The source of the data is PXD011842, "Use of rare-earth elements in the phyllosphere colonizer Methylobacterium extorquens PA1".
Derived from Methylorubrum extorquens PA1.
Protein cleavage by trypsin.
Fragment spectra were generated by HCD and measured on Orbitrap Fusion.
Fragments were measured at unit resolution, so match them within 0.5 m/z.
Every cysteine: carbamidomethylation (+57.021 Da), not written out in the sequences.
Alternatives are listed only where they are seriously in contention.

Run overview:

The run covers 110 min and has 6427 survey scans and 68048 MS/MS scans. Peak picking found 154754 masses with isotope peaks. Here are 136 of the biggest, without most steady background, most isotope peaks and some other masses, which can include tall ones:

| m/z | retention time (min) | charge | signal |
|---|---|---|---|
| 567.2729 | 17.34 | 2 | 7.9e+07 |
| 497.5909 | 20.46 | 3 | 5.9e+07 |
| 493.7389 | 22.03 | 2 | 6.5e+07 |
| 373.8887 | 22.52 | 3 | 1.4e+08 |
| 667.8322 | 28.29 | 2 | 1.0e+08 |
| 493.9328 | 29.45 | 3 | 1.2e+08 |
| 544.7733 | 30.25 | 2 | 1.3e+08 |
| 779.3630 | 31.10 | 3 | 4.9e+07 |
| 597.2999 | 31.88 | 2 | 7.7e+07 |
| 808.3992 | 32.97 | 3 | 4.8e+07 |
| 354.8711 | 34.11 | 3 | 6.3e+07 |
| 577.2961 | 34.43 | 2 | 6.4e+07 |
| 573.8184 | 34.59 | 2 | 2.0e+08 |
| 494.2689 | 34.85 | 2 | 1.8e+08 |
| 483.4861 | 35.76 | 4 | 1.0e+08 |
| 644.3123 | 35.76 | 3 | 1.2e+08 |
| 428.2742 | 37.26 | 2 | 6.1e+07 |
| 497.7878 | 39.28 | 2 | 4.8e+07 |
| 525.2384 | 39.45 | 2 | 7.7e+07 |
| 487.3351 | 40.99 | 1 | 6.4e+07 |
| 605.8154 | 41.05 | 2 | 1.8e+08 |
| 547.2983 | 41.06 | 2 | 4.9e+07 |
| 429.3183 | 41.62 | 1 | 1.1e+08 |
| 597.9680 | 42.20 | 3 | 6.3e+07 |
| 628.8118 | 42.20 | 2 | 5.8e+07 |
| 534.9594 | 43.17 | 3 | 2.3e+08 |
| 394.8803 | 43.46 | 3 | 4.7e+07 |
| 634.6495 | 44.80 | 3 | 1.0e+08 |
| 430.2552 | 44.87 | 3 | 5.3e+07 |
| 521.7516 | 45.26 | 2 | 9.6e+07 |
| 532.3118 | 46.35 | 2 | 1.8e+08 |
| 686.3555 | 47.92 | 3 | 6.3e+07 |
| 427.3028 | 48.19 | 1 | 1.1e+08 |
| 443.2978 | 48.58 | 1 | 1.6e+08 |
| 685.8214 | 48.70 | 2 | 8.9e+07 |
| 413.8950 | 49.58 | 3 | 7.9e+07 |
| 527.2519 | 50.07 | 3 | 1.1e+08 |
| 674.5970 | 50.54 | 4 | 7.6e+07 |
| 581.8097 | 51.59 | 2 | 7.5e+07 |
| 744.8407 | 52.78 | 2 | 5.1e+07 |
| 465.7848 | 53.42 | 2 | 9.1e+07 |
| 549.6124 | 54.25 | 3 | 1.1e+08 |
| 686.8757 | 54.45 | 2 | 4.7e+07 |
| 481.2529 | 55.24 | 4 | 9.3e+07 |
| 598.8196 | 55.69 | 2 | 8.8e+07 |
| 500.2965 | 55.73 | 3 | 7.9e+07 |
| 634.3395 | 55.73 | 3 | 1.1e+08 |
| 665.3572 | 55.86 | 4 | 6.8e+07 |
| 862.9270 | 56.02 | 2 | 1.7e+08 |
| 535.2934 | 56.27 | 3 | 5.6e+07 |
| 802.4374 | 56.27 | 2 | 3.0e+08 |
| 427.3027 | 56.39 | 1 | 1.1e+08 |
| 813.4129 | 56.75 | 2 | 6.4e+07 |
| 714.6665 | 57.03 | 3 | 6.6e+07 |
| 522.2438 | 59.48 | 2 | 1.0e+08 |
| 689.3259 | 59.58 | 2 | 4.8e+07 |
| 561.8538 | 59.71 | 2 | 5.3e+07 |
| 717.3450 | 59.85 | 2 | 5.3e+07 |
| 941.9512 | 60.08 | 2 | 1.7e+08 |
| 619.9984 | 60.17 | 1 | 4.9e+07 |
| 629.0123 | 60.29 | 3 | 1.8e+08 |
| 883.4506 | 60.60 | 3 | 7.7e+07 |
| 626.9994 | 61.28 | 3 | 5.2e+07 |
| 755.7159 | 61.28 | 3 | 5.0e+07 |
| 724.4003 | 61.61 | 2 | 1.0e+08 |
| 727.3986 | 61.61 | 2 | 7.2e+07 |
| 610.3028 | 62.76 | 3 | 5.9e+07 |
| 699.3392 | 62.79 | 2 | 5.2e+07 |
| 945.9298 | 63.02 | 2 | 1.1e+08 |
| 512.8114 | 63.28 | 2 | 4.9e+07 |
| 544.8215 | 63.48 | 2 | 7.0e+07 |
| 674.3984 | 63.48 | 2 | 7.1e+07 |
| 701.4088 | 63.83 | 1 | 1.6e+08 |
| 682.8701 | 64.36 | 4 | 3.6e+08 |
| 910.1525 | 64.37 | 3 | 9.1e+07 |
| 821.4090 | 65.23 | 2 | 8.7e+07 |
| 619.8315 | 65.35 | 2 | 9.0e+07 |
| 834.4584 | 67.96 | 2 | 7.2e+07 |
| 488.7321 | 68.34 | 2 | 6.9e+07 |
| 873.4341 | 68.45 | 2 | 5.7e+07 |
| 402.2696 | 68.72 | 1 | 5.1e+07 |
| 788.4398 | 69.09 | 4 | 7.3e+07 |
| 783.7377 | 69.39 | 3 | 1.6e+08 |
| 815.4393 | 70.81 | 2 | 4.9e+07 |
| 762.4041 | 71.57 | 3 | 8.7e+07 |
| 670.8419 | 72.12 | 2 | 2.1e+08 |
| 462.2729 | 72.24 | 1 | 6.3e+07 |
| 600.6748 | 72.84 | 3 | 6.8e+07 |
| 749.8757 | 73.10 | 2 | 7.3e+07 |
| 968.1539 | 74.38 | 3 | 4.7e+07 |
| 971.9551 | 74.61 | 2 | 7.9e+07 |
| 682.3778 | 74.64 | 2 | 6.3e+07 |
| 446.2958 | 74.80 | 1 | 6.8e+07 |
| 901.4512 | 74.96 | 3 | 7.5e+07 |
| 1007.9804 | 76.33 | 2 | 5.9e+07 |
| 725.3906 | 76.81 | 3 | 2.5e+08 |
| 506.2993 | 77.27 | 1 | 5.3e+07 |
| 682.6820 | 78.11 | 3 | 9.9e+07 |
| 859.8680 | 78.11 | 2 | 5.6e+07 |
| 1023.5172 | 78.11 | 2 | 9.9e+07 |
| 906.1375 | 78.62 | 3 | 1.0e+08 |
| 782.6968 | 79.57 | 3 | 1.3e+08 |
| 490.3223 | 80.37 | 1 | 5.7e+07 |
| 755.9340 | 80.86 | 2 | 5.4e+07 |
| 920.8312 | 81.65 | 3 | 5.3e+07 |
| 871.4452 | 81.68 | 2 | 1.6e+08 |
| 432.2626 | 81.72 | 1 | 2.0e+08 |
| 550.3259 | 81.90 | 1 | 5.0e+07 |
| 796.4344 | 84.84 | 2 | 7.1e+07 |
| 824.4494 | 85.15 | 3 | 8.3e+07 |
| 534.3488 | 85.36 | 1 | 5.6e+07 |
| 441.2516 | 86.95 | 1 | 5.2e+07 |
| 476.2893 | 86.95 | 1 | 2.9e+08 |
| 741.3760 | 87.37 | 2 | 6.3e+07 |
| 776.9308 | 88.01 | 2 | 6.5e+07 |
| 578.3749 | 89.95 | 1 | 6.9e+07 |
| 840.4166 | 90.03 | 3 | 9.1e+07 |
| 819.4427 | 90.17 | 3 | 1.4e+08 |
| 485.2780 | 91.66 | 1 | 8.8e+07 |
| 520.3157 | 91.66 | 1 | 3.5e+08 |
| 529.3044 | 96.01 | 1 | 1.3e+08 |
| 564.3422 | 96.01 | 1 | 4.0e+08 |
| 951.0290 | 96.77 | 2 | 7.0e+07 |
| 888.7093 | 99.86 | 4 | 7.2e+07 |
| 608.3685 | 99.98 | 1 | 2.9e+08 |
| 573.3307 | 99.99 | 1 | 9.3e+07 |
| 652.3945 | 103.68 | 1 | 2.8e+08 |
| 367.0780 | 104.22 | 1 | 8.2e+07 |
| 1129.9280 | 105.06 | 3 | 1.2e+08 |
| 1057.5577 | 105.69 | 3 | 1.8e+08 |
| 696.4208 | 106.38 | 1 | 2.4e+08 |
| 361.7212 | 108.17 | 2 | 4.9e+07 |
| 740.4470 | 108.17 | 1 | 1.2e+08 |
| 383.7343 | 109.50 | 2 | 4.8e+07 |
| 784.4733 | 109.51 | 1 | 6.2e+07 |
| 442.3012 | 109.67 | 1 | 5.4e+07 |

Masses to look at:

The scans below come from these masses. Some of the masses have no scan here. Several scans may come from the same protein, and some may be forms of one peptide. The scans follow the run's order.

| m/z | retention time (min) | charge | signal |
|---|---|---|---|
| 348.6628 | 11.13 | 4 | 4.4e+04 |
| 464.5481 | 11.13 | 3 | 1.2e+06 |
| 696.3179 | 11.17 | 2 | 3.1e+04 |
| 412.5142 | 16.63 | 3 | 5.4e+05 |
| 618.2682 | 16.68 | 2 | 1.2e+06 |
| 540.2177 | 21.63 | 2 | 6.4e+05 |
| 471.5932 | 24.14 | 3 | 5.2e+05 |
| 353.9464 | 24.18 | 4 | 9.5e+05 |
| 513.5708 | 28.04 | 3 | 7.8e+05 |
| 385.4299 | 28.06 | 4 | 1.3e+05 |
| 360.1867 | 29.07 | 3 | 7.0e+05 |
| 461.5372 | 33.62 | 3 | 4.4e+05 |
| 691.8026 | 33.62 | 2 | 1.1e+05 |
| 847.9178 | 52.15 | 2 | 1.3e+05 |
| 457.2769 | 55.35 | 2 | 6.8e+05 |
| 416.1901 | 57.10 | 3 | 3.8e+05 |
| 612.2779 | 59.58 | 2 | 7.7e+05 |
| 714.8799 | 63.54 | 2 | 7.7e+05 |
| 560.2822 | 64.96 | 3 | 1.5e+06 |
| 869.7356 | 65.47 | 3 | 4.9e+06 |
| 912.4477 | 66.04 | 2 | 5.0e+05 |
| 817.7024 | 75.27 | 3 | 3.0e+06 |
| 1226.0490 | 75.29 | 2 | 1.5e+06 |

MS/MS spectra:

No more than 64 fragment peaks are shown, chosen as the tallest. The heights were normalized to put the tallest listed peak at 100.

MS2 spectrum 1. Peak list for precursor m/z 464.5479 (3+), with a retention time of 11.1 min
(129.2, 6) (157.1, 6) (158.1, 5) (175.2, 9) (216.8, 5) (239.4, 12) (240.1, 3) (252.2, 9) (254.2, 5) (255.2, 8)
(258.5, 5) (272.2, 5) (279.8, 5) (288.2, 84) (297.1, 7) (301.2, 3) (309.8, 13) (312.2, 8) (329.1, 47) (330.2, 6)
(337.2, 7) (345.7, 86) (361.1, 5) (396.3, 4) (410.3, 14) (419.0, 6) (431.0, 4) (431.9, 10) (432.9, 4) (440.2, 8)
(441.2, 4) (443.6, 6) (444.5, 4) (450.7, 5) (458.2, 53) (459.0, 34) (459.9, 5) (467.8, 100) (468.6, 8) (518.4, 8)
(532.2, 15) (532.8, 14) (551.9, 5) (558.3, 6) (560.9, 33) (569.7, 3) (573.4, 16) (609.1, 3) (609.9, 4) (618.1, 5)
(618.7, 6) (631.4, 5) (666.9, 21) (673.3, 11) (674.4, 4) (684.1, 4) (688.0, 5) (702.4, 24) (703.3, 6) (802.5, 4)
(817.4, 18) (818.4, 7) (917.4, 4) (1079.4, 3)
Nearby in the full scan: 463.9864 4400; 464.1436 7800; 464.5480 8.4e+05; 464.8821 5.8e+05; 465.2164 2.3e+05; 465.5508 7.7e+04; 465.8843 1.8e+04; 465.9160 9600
Candidate: RRFDDEDEGPR
P(correct): 0.99
Fragment ions:
* 129.2 = a1
* 175.2 = y1
* 254.2 = y2-H2O
* 255.2 = y2-NH3
* 272.2 = y2
* 288.2 = b4++
* 329.1 = y3
* 345.7 = b5++
* 410.3 = b6++
* 458.2 = y4
* 467.8 = b7++
* 532.2 = b8++
* 558.3 = b4-NH3
* 560.9 = b9++
* 573.4 = y5
* 673.3 = b5-NH3
* 674.4 = b5-NH3 isotope
* 702.4 = y6
* 703.3 = y6 isotope
* 817.4 = y7
* 818.4 = y7 isotope
* 917.4 = b7-NH3
* 1079.4 = y9

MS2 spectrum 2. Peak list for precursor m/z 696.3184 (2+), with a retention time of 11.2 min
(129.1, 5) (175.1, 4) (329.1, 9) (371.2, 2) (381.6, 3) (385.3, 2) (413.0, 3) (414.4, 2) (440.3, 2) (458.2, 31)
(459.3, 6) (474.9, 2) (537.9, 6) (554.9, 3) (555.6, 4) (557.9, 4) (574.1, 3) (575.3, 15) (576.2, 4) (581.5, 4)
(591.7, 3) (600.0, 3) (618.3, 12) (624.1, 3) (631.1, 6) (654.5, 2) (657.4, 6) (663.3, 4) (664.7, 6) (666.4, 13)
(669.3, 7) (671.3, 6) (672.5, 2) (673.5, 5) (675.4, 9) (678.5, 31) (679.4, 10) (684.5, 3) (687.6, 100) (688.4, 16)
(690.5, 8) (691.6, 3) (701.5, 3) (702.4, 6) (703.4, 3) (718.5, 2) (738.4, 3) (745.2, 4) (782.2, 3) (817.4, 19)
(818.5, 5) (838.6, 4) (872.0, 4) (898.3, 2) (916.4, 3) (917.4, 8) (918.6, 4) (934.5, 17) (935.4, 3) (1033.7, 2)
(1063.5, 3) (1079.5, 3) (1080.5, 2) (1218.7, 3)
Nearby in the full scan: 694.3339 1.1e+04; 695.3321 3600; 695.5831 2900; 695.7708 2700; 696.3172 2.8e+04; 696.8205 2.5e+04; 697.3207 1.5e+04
The same neutral mass as scan 1, in a different charge state and at about the same time. The peaks in common include scan 1's y1, y3, y4, y6, y7 and y9.
Candidate: RRFDDEDEGPR
P(correct): 0.99
Fragment ions:
* 129.1 = a1
* 175.1 = y1
* 329.1 = y3
* 440.3 = y4-H2O
* 458.2 = y4
* 459.3 = y4 isotope
* 575.3 = b4
* 576.2 = b4 isotope
* 618.3 = y10++
* 687.6 = parent-H2O++
* 690.5 = b5
* 691.6 = b5 isotope
* 702.4 = y6
* 703.4 = y6 isotope
* 817.4 = y7
* 818.5 = y7 isotope
* 916.4 = b7-H2O
* 917.4 = b7-NH3
* 918.6 = b7-NH3 isotope
* 934.5 = b7
* 935.4 = b7 isotope
* 1063.5 = b8
* 1079.5 = y9
* 1080.5 = y9 isotope

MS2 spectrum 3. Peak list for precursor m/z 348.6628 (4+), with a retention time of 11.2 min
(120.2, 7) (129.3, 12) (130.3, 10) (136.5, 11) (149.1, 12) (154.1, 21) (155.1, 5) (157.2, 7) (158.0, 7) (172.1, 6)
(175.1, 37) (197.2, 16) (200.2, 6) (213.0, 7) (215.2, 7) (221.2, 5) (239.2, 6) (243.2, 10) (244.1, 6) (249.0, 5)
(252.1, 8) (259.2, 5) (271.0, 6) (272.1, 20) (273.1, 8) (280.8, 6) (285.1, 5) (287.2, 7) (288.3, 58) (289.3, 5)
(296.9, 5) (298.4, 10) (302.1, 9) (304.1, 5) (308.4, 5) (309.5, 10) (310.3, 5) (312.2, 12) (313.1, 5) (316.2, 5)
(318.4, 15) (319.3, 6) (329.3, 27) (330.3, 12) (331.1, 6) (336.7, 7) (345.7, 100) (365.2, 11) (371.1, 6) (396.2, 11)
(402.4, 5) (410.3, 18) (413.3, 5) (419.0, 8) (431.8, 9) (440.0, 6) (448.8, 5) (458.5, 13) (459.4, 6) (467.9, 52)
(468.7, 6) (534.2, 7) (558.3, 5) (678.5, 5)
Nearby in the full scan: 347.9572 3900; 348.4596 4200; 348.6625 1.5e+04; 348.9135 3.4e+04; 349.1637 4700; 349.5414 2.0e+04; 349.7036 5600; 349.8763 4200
The same neutral mass as scan 1, at another charge and at about the same time. The peaks in common include that scan's b4++, b5++, b6++, b7++, y1, y2 and y3.
Candidate: RRFDDEDEGPR
P(correct): 0.99
Fragment ions:
* 120.2 = F immonium
* 129.3 = a1
* 175.1 = y1
* 272.1 = y2
* 287.2 = y5++
* 288.3 = b4++
* 312.2 = y3-NH3 or b7+++
* 329.3 = y3
* 345.7 = b5++
* 410.3 = b6++
* 467.9 = b7++

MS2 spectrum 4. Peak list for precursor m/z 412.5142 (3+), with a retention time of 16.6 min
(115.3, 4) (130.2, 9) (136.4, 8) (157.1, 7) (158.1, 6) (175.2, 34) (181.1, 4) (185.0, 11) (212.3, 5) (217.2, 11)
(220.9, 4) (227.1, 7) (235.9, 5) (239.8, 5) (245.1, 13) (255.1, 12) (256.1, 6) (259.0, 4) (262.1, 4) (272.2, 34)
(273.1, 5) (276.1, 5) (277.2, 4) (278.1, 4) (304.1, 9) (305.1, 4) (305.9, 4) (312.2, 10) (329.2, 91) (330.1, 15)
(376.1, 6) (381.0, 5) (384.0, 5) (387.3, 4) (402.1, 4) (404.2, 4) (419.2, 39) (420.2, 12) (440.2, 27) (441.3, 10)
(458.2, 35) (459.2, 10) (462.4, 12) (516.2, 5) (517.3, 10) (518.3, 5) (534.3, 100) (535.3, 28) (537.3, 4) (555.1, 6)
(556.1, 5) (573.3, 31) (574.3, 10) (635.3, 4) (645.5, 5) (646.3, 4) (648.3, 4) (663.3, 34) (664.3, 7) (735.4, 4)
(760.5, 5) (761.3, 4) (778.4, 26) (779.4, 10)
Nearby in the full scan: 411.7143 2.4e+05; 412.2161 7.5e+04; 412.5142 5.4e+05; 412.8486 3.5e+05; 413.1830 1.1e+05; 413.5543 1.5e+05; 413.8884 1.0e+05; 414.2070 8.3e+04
Against scan 1, the neutral mass is about 156.10 Da lighter. The peaks in common include scan 1's y1, y2, y3, y4 and y5.
Candidate: RFDDEDEGPR
P(correct): 0.99
Fragment ions:
* 157.1 = y1-H2O
* 175.2 = y1
* 272.2 = y2
* 304.1 = b2
* 312.2 = y3-NH3
* 329.2 = y3
* 419.2 = b3
* 420.2 = b3 isotope
* 440.2 = y4-H2O
* 441.3 = y4-H2O isotope
* 458.2 = y4
* 459.2 = y4 isotope
* 517.3 = b4-NH3
* 518.3 = b4-NH3 isotope
* 534.3 = b4
* 535.3 = b4 isotope
* 573.3 = y5
* 574.3 = y5 isotope
* 663.3 = b5
* 664.3 = b5 isotope
* 778.4 = b6
* 779.4 = b6 isotope

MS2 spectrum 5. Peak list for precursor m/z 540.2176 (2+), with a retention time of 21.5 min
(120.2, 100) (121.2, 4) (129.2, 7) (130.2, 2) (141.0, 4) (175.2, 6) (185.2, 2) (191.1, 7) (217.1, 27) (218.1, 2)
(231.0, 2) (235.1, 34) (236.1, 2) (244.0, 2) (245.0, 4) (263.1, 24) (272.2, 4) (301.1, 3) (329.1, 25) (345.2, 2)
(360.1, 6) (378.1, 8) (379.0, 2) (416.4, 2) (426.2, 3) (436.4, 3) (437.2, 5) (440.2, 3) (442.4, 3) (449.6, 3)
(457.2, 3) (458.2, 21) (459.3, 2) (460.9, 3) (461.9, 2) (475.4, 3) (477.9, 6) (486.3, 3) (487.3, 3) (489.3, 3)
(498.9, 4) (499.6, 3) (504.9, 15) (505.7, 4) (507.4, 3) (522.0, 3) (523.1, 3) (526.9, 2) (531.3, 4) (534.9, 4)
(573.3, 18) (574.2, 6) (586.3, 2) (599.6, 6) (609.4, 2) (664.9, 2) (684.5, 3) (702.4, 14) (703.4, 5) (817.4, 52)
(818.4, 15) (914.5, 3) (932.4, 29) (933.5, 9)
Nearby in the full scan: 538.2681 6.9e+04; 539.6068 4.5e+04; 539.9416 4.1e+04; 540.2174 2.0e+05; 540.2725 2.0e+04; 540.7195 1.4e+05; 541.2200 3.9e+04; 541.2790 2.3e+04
Relative to scan 4, the neutral mass is about 156.10 Da lighter. Shared peaks include that scan's y1, y2, y3, y4 and y5. Moved by the same mass: scan 4's b3 to 263.1 (b2 here), b4 to 378.1 (b3 here).
Candidate: FDDEDEGPR
P(correct): 0.99
Fragment ions:
* 175.2 = y1
* 235.1 = a2
* 245.0 = b2-H2O
* 263.1 = b2
* 272.2 = y2
* 329.1 = y3
* 360.1 = b3-H2O
* 378.1 = b3
* 379.0 = b3 isotope
* 440.2 = y4-H2O
* 458.2 = y4
* 459.3 = y4 isotope
* 489.3 = b4-H2O
* 573.3 = y5
* 574.2 = y5 isotope
* 702.4 = y6
* 703.4 = y6 isotope
* 817.4 = y7
* 818.4 = y7 isotope
* 932.4 = y8
* 933.5 = y8 isotope

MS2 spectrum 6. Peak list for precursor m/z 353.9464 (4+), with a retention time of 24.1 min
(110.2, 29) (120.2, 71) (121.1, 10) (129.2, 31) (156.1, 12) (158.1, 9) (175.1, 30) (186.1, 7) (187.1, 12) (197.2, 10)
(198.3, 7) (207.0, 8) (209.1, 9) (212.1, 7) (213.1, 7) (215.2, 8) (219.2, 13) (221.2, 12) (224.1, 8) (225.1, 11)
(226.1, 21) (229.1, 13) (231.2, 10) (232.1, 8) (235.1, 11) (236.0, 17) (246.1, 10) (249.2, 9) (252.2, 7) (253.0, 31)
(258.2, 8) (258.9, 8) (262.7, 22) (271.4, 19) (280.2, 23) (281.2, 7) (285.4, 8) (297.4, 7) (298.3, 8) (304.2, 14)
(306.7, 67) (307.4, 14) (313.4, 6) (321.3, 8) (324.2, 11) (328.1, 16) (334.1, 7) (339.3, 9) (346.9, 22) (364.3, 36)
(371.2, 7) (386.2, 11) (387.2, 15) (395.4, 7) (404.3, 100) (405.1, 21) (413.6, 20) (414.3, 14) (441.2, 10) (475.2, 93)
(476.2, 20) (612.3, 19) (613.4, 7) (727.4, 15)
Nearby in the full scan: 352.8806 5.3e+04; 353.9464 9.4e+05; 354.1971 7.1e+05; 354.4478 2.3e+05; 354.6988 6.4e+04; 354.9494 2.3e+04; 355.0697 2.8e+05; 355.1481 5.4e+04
Candidate: PKITFVDHAGTAR
P(correct): 0.99
Fragment ions:
* 110.2 = H immonium
* 120.2 = F immonium
* 158.1 = y1-NH3
* 175.1 = y1
* 209.1 = b2-NH3
* 226.1 = b2
* 229.1 = y2-NH3
* 246.1 = y2
* 306.7 = y6++
* 321.3 = b3-H2O
* 339.3 = b3
* 364.3 = y7++
* 386.2 = y4-H2O
* 387.2 = y4-NH3
* 404.3 = y4
* 405.1 = y4 isotope
* 413.6 = y8++ or b12+++
* 475.2 = y5
* 476.2 = y5 isotope
* 612.3 = y6
* 613.4 = y6 isotope
* 727.4 = y7

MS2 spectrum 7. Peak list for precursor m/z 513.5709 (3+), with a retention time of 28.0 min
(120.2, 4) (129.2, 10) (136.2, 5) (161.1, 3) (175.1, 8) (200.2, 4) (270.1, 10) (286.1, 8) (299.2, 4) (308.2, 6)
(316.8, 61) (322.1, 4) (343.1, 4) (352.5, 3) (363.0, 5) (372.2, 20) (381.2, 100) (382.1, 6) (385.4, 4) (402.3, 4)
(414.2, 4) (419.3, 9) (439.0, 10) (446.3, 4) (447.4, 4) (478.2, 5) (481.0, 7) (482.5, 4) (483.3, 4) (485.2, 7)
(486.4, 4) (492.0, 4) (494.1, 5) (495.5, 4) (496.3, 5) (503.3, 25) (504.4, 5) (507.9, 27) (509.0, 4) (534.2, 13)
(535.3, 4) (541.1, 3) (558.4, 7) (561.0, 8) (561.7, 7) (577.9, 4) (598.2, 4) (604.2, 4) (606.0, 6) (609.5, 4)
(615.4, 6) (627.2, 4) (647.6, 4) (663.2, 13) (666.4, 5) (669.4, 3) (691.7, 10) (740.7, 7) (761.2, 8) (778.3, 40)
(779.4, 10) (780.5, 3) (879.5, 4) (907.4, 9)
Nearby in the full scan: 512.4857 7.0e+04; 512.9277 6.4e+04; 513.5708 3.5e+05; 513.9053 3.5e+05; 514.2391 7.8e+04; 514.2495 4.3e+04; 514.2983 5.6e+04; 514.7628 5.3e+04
Compared with scan 4, the neutral mass is about 303.17 Da heavier. The peaks in common include scan 4's b3, b4, b5, b6 and y1.
Candidate: RFDDEDEGPRFR
P(correct): 0.99
Fragment ions:
* 120.2 = F immonium
* 129.2 = a1
* 175.1 = y1
* 286.1 = b2-H2O
* 316.8 = y5++
* 322.1 = y2
* 372.2 = y6-H2O++
* 381.2 = y6++
* 419.3 = b3
* 439.0 = y7++
* 478.2 = y3
* 503.3 = y8++
* 507.9 = parent-H2O+++
* 534.2 = b4
* 535.3 = b4 isotope
* 561.0 = y9++
* 663.2 = b5
* 691.7 = y11++
* 761.2 = y6 or b6-NH3
* 778.3 = b6
* 779.4 = b6 isotope
* 907.4 = b7

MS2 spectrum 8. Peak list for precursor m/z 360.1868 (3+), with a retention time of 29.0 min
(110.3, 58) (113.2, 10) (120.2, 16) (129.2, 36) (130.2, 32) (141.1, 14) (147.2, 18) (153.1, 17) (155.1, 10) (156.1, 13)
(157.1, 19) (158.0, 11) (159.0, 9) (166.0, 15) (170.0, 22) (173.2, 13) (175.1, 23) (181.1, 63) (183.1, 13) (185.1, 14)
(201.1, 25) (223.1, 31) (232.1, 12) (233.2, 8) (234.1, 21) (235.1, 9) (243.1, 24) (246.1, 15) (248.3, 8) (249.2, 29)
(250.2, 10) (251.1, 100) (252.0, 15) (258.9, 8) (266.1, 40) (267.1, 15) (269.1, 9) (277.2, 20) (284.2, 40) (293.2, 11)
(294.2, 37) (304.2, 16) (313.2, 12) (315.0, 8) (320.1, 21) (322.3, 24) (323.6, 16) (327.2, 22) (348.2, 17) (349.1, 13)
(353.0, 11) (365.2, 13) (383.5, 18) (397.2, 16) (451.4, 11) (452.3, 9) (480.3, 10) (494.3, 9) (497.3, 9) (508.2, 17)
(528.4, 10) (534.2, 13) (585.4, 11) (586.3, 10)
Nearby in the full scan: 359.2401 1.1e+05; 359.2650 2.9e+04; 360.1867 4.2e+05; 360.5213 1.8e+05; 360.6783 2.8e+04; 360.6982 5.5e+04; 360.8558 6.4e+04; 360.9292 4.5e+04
Candidate: unassigned

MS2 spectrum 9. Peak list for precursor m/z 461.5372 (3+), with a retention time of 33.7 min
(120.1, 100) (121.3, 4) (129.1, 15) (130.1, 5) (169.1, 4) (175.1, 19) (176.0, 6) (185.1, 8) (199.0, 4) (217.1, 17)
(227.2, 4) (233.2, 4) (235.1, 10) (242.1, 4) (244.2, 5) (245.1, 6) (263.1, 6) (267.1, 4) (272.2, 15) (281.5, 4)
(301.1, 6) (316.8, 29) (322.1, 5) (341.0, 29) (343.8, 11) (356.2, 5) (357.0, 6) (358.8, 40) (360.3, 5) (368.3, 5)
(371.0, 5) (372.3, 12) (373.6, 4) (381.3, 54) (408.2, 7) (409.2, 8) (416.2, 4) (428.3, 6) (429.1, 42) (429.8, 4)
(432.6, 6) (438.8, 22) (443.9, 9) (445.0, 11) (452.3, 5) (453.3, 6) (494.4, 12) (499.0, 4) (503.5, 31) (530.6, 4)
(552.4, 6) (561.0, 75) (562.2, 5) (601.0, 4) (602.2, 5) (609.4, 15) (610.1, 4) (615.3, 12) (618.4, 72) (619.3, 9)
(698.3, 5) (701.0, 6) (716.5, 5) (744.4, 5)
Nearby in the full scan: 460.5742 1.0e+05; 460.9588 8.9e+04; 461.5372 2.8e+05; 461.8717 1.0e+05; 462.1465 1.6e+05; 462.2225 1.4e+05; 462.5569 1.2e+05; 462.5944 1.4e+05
Relative to scan 7, the neutral mass is about 156.10 Da lighter. Shared peaks include that scan's y1, y2, y5++, y6++, y7++, y8++ and y9++. Moved by the same mass: scan 7's b3 to 263.1 (b2 here).
Candidate: FDDEDEGPRFR
P(correct): 0.99
Fragment ions:
* 120.1 = F immonium
* 175.1 = y1
* 235.1 = a2
* 263.1 = b2
* 316.8 = y5++
* 322.1 = y2
* 372.3 = y6-H2O++
* 381.3 = y6++
* 438.8 = y7++
* 494.4 = y8-H2O++
* 503.5 = y8++
* 561.0 = y9++
* 609.4 = y10-H2O++
* 615.3 = y5-NH3
* 618.4 = y10++

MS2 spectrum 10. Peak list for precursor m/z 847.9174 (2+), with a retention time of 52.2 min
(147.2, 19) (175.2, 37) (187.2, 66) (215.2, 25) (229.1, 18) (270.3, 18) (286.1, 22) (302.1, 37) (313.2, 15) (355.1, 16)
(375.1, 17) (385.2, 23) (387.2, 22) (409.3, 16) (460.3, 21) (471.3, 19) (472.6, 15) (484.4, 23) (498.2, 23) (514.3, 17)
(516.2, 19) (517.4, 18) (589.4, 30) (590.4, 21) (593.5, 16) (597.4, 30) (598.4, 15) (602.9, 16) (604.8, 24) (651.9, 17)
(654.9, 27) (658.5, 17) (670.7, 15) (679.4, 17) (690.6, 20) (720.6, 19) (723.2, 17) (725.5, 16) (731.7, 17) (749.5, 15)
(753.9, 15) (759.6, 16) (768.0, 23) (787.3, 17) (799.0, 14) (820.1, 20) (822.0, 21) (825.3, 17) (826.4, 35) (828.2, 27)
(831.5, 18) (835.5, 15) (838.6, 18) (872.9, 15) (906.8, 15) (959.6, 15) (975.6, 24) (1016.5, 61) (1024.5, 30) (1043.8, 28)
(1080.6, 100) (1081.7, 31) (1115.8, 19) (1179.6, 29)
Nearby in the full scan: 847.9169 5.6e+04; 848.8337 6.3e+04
Candidate: TIDGEVGSTVM(+15.99)ETAIR
P(correct): 0.99
Fragment ions:
* 175.2 = y1
* 187.2 = a2
* 215.2 = b2
* 270.3 = y2-H2O
* 302.1 = a3
* 387.2 = b4
* 460.3 = y4
* 498.2 = b5-H2O
* 516.2 = b5
* 589.4 = y5
* 597.4 = b6-H2O
* 598.4 = b6-H2O isotope
* 654.9 = y12++
* 835.5 = y7
* 959.6 = b10
* 1080.6 = y10
* 1081.7 = y10 isotope
* 1179.6 = y11

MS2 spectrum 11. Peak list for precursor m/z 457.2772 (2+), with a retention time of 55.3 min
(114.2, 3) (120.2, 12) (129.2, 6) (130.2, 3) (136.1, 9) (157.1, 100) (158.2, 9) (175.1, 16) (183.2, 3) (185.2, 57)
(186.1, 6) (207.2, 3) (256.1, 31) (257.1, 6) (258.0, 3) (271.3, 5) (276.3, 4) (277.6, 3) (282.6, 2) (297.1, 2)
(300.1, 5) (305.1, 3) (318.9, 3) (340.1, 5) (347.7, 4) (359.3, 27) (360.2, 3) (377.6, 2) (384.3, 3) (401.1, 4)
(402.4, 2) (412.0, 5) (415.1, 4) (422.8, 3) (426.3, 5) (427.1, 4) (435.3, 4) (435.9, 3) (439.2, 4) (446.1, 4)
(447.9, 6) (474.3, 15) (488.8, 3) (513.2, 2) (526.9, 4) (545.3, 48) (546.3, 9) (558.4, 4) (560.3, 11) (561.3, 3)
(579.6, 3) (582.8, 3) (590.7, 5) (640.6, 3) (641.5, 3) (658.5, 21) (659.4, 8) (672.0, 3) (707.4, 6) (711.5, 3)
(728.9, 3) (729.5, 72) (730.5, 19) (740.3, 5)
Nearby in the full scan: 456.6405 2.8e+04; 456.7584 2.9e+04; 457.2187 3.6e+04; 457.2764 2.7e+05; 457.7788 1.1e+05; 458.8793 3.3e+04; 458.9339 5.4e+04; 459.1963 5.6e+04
Candidate: AIALADLAR
P(correct): 0.99
Fragment ions:
* 157.1 = a2 or y1-H2O
* 175.1 = y1
* 185.2 = b2
* 256.1 = b3
* 359.3 = y3
* 360.2 = y3 isotope
* 474.3 = y4
* 545.3 = y5
* 546.3 = y5 isotope
* 658.5 = y6
* 659.4 = y6 isotope
* 729.5 = y7
* 730.5 = y7 isotope

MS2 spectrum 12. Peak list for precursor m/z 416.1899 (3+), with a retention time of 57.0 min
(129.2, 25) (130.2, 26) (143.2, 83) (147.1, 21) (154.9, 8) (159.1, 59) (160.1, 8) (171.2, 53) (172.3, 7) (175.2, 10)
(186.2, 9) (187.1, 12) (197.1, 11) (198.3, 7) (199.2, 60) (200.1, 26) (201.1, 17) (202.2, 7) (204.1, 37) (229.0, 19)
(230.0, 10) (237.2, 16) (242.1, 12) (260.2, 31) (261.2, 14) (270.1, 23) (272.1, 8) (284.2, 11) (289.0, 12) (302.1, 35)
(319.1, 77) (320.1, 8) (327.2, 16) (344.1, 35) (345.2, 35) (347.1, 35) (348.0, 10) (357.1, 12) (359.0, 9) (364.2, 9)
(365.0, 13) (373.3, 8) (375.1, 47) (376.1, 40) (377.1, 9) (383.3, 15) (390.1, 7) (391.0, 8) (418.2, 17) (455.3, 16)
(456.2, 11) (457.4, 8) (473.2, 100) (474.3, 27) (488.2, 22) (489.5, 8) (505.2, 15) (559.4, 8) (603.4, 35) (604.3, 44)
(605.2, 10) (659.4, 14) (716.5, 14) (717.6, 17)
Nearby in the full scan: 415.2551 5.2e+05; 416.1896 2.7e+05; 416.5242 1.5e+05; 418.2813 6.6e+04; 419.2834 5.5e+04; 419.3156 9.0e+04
Candidate: no peptide assigned

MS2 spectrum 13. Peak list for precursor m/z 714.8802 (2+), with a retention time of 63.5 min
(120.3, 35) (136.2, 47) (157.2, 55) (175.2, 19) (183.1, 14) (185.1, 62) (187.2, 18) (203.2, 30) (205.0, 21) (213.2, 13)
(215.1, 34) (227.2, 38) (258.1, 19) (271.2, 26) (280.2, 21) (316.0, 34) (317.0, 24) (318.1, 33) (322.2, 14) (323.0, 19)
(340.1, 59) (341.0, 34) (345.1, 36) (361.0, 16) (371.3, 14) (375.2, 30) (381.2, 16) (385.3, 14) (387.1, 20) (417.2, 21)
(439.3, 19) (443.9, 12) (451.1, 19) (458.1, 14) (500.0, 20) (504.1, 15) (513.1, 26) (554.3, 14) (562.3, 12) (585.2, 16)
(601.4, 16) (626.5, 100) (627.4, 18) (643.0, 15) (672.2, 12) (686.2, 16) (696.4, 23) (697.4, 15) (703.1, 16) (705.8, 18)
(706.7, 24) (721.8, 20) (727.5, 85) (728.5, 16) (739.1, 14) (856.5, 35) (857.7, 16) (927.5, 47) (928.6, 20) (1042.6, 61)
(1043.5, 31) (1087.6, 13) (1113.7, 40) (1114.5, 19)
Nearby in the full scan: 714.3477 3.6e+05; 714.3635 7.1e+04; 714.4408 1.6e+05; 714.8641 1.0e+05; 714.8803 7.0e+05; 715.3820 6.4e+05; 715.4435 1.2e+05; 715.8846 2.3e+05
Candidate: AIMADAETPIAGLR
P(correct): 0.99
Fragment ions:
* 157.2 = a2
* 175.2 = y1
* 185.1 = b2
* 271.2 = y2-NH3
* 316.0 = b3
* 345.1 = y3
* 387.1 = b4
* 626.5 = y6
* 627.4 = y6 isotope
* 705.8 = parent-H2O++
* 727.5 = y7
* 728.5 = y7 isotope
* 856.5 = y8
* 857.7 = y8 isotope
* 927.5 = y9
* 928.6 = y9 isotope
* 1042.6 = y10
* 1043.5 = y10 isotope
* 1113.7 = y11
* 1114.5 = y11 isotope

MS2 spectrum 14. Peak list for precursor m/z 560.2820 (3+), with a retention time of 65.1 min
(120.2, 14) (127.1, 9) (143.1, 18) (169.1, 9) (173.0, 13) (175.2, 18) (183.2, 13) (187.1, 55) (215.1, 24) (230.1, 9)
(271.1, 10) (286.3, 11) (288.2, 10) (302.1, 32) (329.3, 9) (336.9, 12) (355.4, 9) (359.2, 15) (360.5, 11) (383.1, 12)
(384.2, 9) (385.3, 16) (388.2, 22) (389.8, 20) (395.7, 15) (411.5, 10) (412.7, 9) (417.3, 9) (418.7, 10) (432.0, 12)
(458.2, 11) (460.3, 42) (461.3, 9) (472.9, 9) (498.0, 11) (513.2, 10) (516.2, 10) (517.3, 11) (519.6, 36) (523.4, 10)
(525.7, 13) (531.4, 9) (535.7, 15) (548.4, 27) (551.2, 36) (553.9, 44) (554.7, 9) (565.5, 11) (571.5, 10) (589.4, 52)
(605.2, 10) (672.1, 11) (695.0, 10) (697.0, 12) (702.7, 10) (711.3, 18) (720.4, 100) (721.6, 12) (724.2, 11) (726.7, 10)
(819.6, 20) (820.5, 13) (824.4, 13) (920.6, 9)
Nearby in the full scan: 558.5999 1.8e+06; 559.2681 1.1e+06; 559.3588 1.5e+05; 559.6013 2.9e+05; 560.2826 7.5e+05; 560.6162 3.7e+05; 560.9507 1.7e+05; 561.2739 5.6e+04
Relative to scan 10, this peptide measures about 16.00 Da lighter. The peaks in common include scan 10's b5, y1, y4 and y5.
Candidate: TIDGEVGSTVMETAIR
P(correct): 0.99
Fragment ions:
* 175.2 = y1
* 187.1 = a2
* 288.2 = y2
* 302.1 = a3
* 359.2 = y3 or a4
* 460.3 = y4
* 461.3 = y4 isotope
* 516.2 = b5
* 589.4 = y5
* 720.4 = y6
* 721.6 = y6 isotope
* 920.6 = y8

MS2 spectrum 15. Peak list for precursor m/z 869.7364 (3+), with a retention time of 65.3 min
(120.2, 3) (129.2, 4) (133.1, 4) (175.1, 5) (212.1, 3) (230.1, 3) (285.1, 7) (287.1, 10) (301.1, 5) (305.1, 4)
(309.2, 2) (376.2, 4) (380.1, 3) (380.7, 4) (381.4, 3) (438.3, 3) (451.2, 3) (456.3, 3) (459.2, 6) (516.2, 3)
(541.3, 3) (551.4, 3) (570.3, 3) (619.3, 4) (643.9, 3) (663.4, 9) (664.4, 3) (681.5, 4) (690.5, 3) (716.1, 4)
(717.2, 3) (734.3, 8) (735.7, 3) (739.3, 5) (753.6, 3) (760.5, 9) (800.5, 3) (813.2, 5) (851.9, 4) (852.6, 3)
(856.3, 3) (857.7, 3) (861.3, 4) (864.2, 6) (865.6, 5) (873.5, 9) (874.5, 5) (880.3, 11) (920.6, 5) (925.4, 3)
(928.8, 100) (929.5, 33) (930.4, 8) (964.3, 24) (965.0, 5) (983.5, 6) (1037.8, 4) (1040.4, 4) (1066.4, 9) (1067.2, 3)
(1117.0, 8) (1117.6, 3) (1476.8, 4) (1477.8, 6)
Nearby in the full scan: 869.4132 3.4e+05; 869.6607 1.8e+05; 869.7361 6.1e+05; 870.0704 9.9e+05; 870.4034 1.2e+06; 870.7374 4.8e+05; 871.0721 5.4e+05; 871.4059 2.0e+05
Candidate: GSCATGFAPPNAPCACDIPGFGVKR
P(correct): 0.99
Fragment ions:
* 120.2 = F immonium
* 175.1 = y1
* 287.1 = b3-H2O
* 305.1 = b3
* 376.2 = b4
* 380.7 = y7++
* 516.2 = b6-H2O
* 663.4 = y6
* 664.4 = y6 isotope
* 690.5 = y12++
* 734.3 = b8-H2O
* 760.5 = y7
* 873.5 = y8
* 874.5 = y8 isotope
* 880.3 = y16++
* 928.8 = y17++
* 964.3 = y18++ or b19-H2O++
* 1476.8 = y13

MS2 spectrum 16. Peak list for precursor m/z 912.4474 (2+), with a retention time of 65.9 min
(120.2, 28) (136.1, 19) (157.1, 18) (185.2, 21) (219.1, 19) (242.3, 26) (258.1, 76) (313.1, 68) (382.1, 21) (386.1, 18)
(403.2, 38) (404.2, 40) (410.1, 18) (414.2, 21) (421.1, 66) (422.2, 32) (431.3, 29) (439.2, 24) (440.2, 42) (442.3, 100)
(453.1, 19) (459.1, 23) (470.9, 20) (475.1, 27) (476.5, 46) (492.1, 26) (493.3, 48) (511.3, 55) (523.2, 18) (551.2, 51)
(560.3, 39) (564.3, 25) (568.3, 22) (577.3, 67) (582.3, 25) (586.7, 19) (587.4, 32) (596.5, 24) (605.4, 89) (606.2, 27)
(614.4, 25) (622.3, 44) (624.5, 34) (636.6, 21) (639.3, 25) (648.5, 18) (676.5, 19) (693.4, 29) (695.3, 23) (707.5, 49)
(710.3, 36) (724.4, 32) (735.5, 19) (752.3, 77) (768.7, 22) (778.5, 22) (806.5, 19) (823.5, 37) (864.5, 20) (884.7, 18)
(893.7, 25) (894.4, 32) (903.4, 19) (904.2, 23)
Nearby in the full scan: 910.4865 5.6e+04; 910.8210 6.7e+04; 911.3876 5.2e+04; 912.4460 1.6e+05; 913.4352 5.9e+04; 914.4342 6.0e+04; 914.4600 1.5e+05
Candidate: not identified

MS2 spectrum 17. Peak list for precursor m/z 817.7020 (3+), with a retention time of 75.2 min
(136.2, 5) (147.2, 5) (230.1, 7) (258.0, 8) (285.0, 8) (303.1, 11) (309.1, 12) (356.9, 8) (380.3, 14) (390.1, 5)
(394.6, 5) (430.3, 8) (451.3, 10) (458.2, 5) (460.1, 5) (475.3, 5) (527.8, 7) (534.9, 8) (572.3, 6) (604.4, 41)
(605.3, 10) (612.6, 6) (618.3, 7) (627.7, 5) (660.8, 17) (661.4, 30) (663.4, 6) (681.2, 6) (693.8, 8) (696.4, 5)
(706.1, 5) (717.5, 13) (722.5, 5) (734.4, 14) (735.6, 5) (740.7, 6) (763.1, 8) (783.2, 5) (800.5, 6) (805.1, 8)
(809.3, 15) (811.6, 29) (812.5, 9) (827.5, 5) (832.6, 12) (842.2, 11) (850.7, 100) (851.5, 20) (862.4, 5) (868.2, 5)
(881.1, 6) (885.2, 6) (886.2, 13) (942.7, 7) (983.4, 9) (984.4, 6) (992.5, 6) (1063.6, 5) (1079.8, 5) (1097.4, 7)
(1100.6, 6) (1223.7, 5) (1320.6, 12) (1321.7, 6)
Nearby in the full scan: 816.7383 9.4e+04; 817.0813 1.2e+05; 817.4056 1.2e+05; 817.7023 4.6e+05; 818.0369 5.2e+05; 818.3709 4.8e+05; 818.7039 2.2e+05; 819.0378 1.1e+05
Relative to scan 15, the neutral mass is about 156.10 Da lighter. Shifted by that mass, divided by the ion's charge: that scan's y7 to 604.4 (y6 here), y8 to 717.5 (y7 here), y13 to 1320.6 (y12 here), y17++ to 850.7 (y16++ here).
Candidate: GSCATGFAPPNAPCACDIPGFGVK
P(correct): 0.99
Fragment ions:
* 147.2 = y1
* 303.1 = y3 or y6++
* 604.4 = y6
* 605.3 = y6 isotope
* 660.8 = y12++
* 663.4 = b7-H2O
* 681.2 = b7
* 696.4 = y13++
* 717.5 = y7
* 734.4 = b8-H2O
* 735.6 = b8-H2O isotope
* 832.6 = y8
* 850.7 = y16++
* 886.2 = y17++
* 1063.6 = y10
* 1223.7 = y11
* 1320.6 = y12
* 1321.7 = y12 isotope

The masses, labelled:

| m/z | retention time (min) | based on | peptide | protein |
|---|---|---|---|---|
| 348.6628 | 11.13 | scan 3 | RRFDDEDEGPR | Uncharacterized protein (A0AAX3WN23) |
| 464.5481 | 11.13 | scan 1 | RRFDDEDEGPR | Uncharacterized protein (A0AAX3WN23) |
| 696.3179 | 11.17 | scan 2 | RRFDDEDEGPR | Uncharacterized protein (A0AAX3WN23) |
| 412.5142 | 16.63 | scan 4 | RFDDEDEGPR | Uncharacterized protein (A0AAX3WN23) |
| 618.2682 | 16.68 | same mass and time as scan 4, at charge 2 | RFDDEDEGPR | Uncharacterized protein (A0AAX3WN23) |
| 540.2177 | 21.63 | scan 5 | FDDEDEGPR | Uncharacterized protein (A0AAX3WN23) |
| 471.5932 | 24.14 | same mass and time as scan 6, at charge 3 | PKITFVDHAGTAR | Ferredoxin (A0A1S1P332) |
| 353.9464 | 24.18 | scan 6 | PKITFVDHAGTAR | Ferredoxin (A0A1S1P332) |
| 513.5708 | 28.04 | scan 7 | RFDDEDEGPRFR | Uncharacterized protein (A0AAX3WN23) |
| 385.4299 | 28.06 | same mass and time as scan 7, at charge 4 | RFDDEDEGPRFR | Uncharacterized protein (A0AAX3WN23) |
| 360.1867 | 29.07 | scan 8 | unassigned | - |
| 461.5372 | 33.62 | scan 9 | FDDEDEGPRFR | Uncharacterized protein (A0AAX3WN23) |
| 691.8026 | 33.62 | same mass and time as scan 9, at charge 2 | FDDEDEGPRFR | Uncharacterized protein (A0AAX3WN23) |
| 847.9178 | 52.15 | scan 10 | TIDGEVGSTVM(+15.99)ETAIR | Ferredoxin (A0A1S1P332) |
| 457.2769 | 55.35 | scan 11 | AIALADLAR | YdcF family protein (A0AAX3WPI3) |
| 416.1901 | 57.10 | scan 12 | unassigned | - |
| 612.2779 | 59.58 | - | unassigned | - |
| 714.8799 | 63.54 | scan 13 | AIMADAETPIAGLR | Iron-sulfur cluster assembly accessory protein (A0AAX3WE24) |
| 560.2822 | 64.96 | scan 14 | TIDGEVGSTVMETAIR | Ferredoxin (A0A1S1P332) |
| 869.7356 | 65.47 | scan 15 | GSCATGFAPPNAPCACDIPGFGVKR | Uncharacterized protein (A0AAX3WN23) |
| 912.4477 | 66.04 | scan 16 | unassigned | - |
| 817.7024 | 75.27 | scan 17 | GSCATGFAPPNAPCACDIPGFGVK | Uncharacterized protein (A0AAX3WN23) |
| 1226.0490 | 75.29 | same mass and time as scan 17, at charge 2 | GSCATGFAPPNAPCACDIPGFGVK | Uncharacterized protein (A0AAX3WN23) |

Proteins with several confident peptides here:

- Scans 1, 2, 3, 4, 5, 7, 9, 15 and 17: 7 peptides of Uncharacterized protein (KEC54_11405, A0AAX3WN23, Methylorubrum extorquens). These scans cover residues 68-80 and 97-121 of its 126 residues.
- Scans 6, 10 and 14: 2 peptides of Ferredoxin (BK022_17250, A0A1S1P332, Methylorubrum extorquens). These scans cover residues 2-30 of its 106 residues.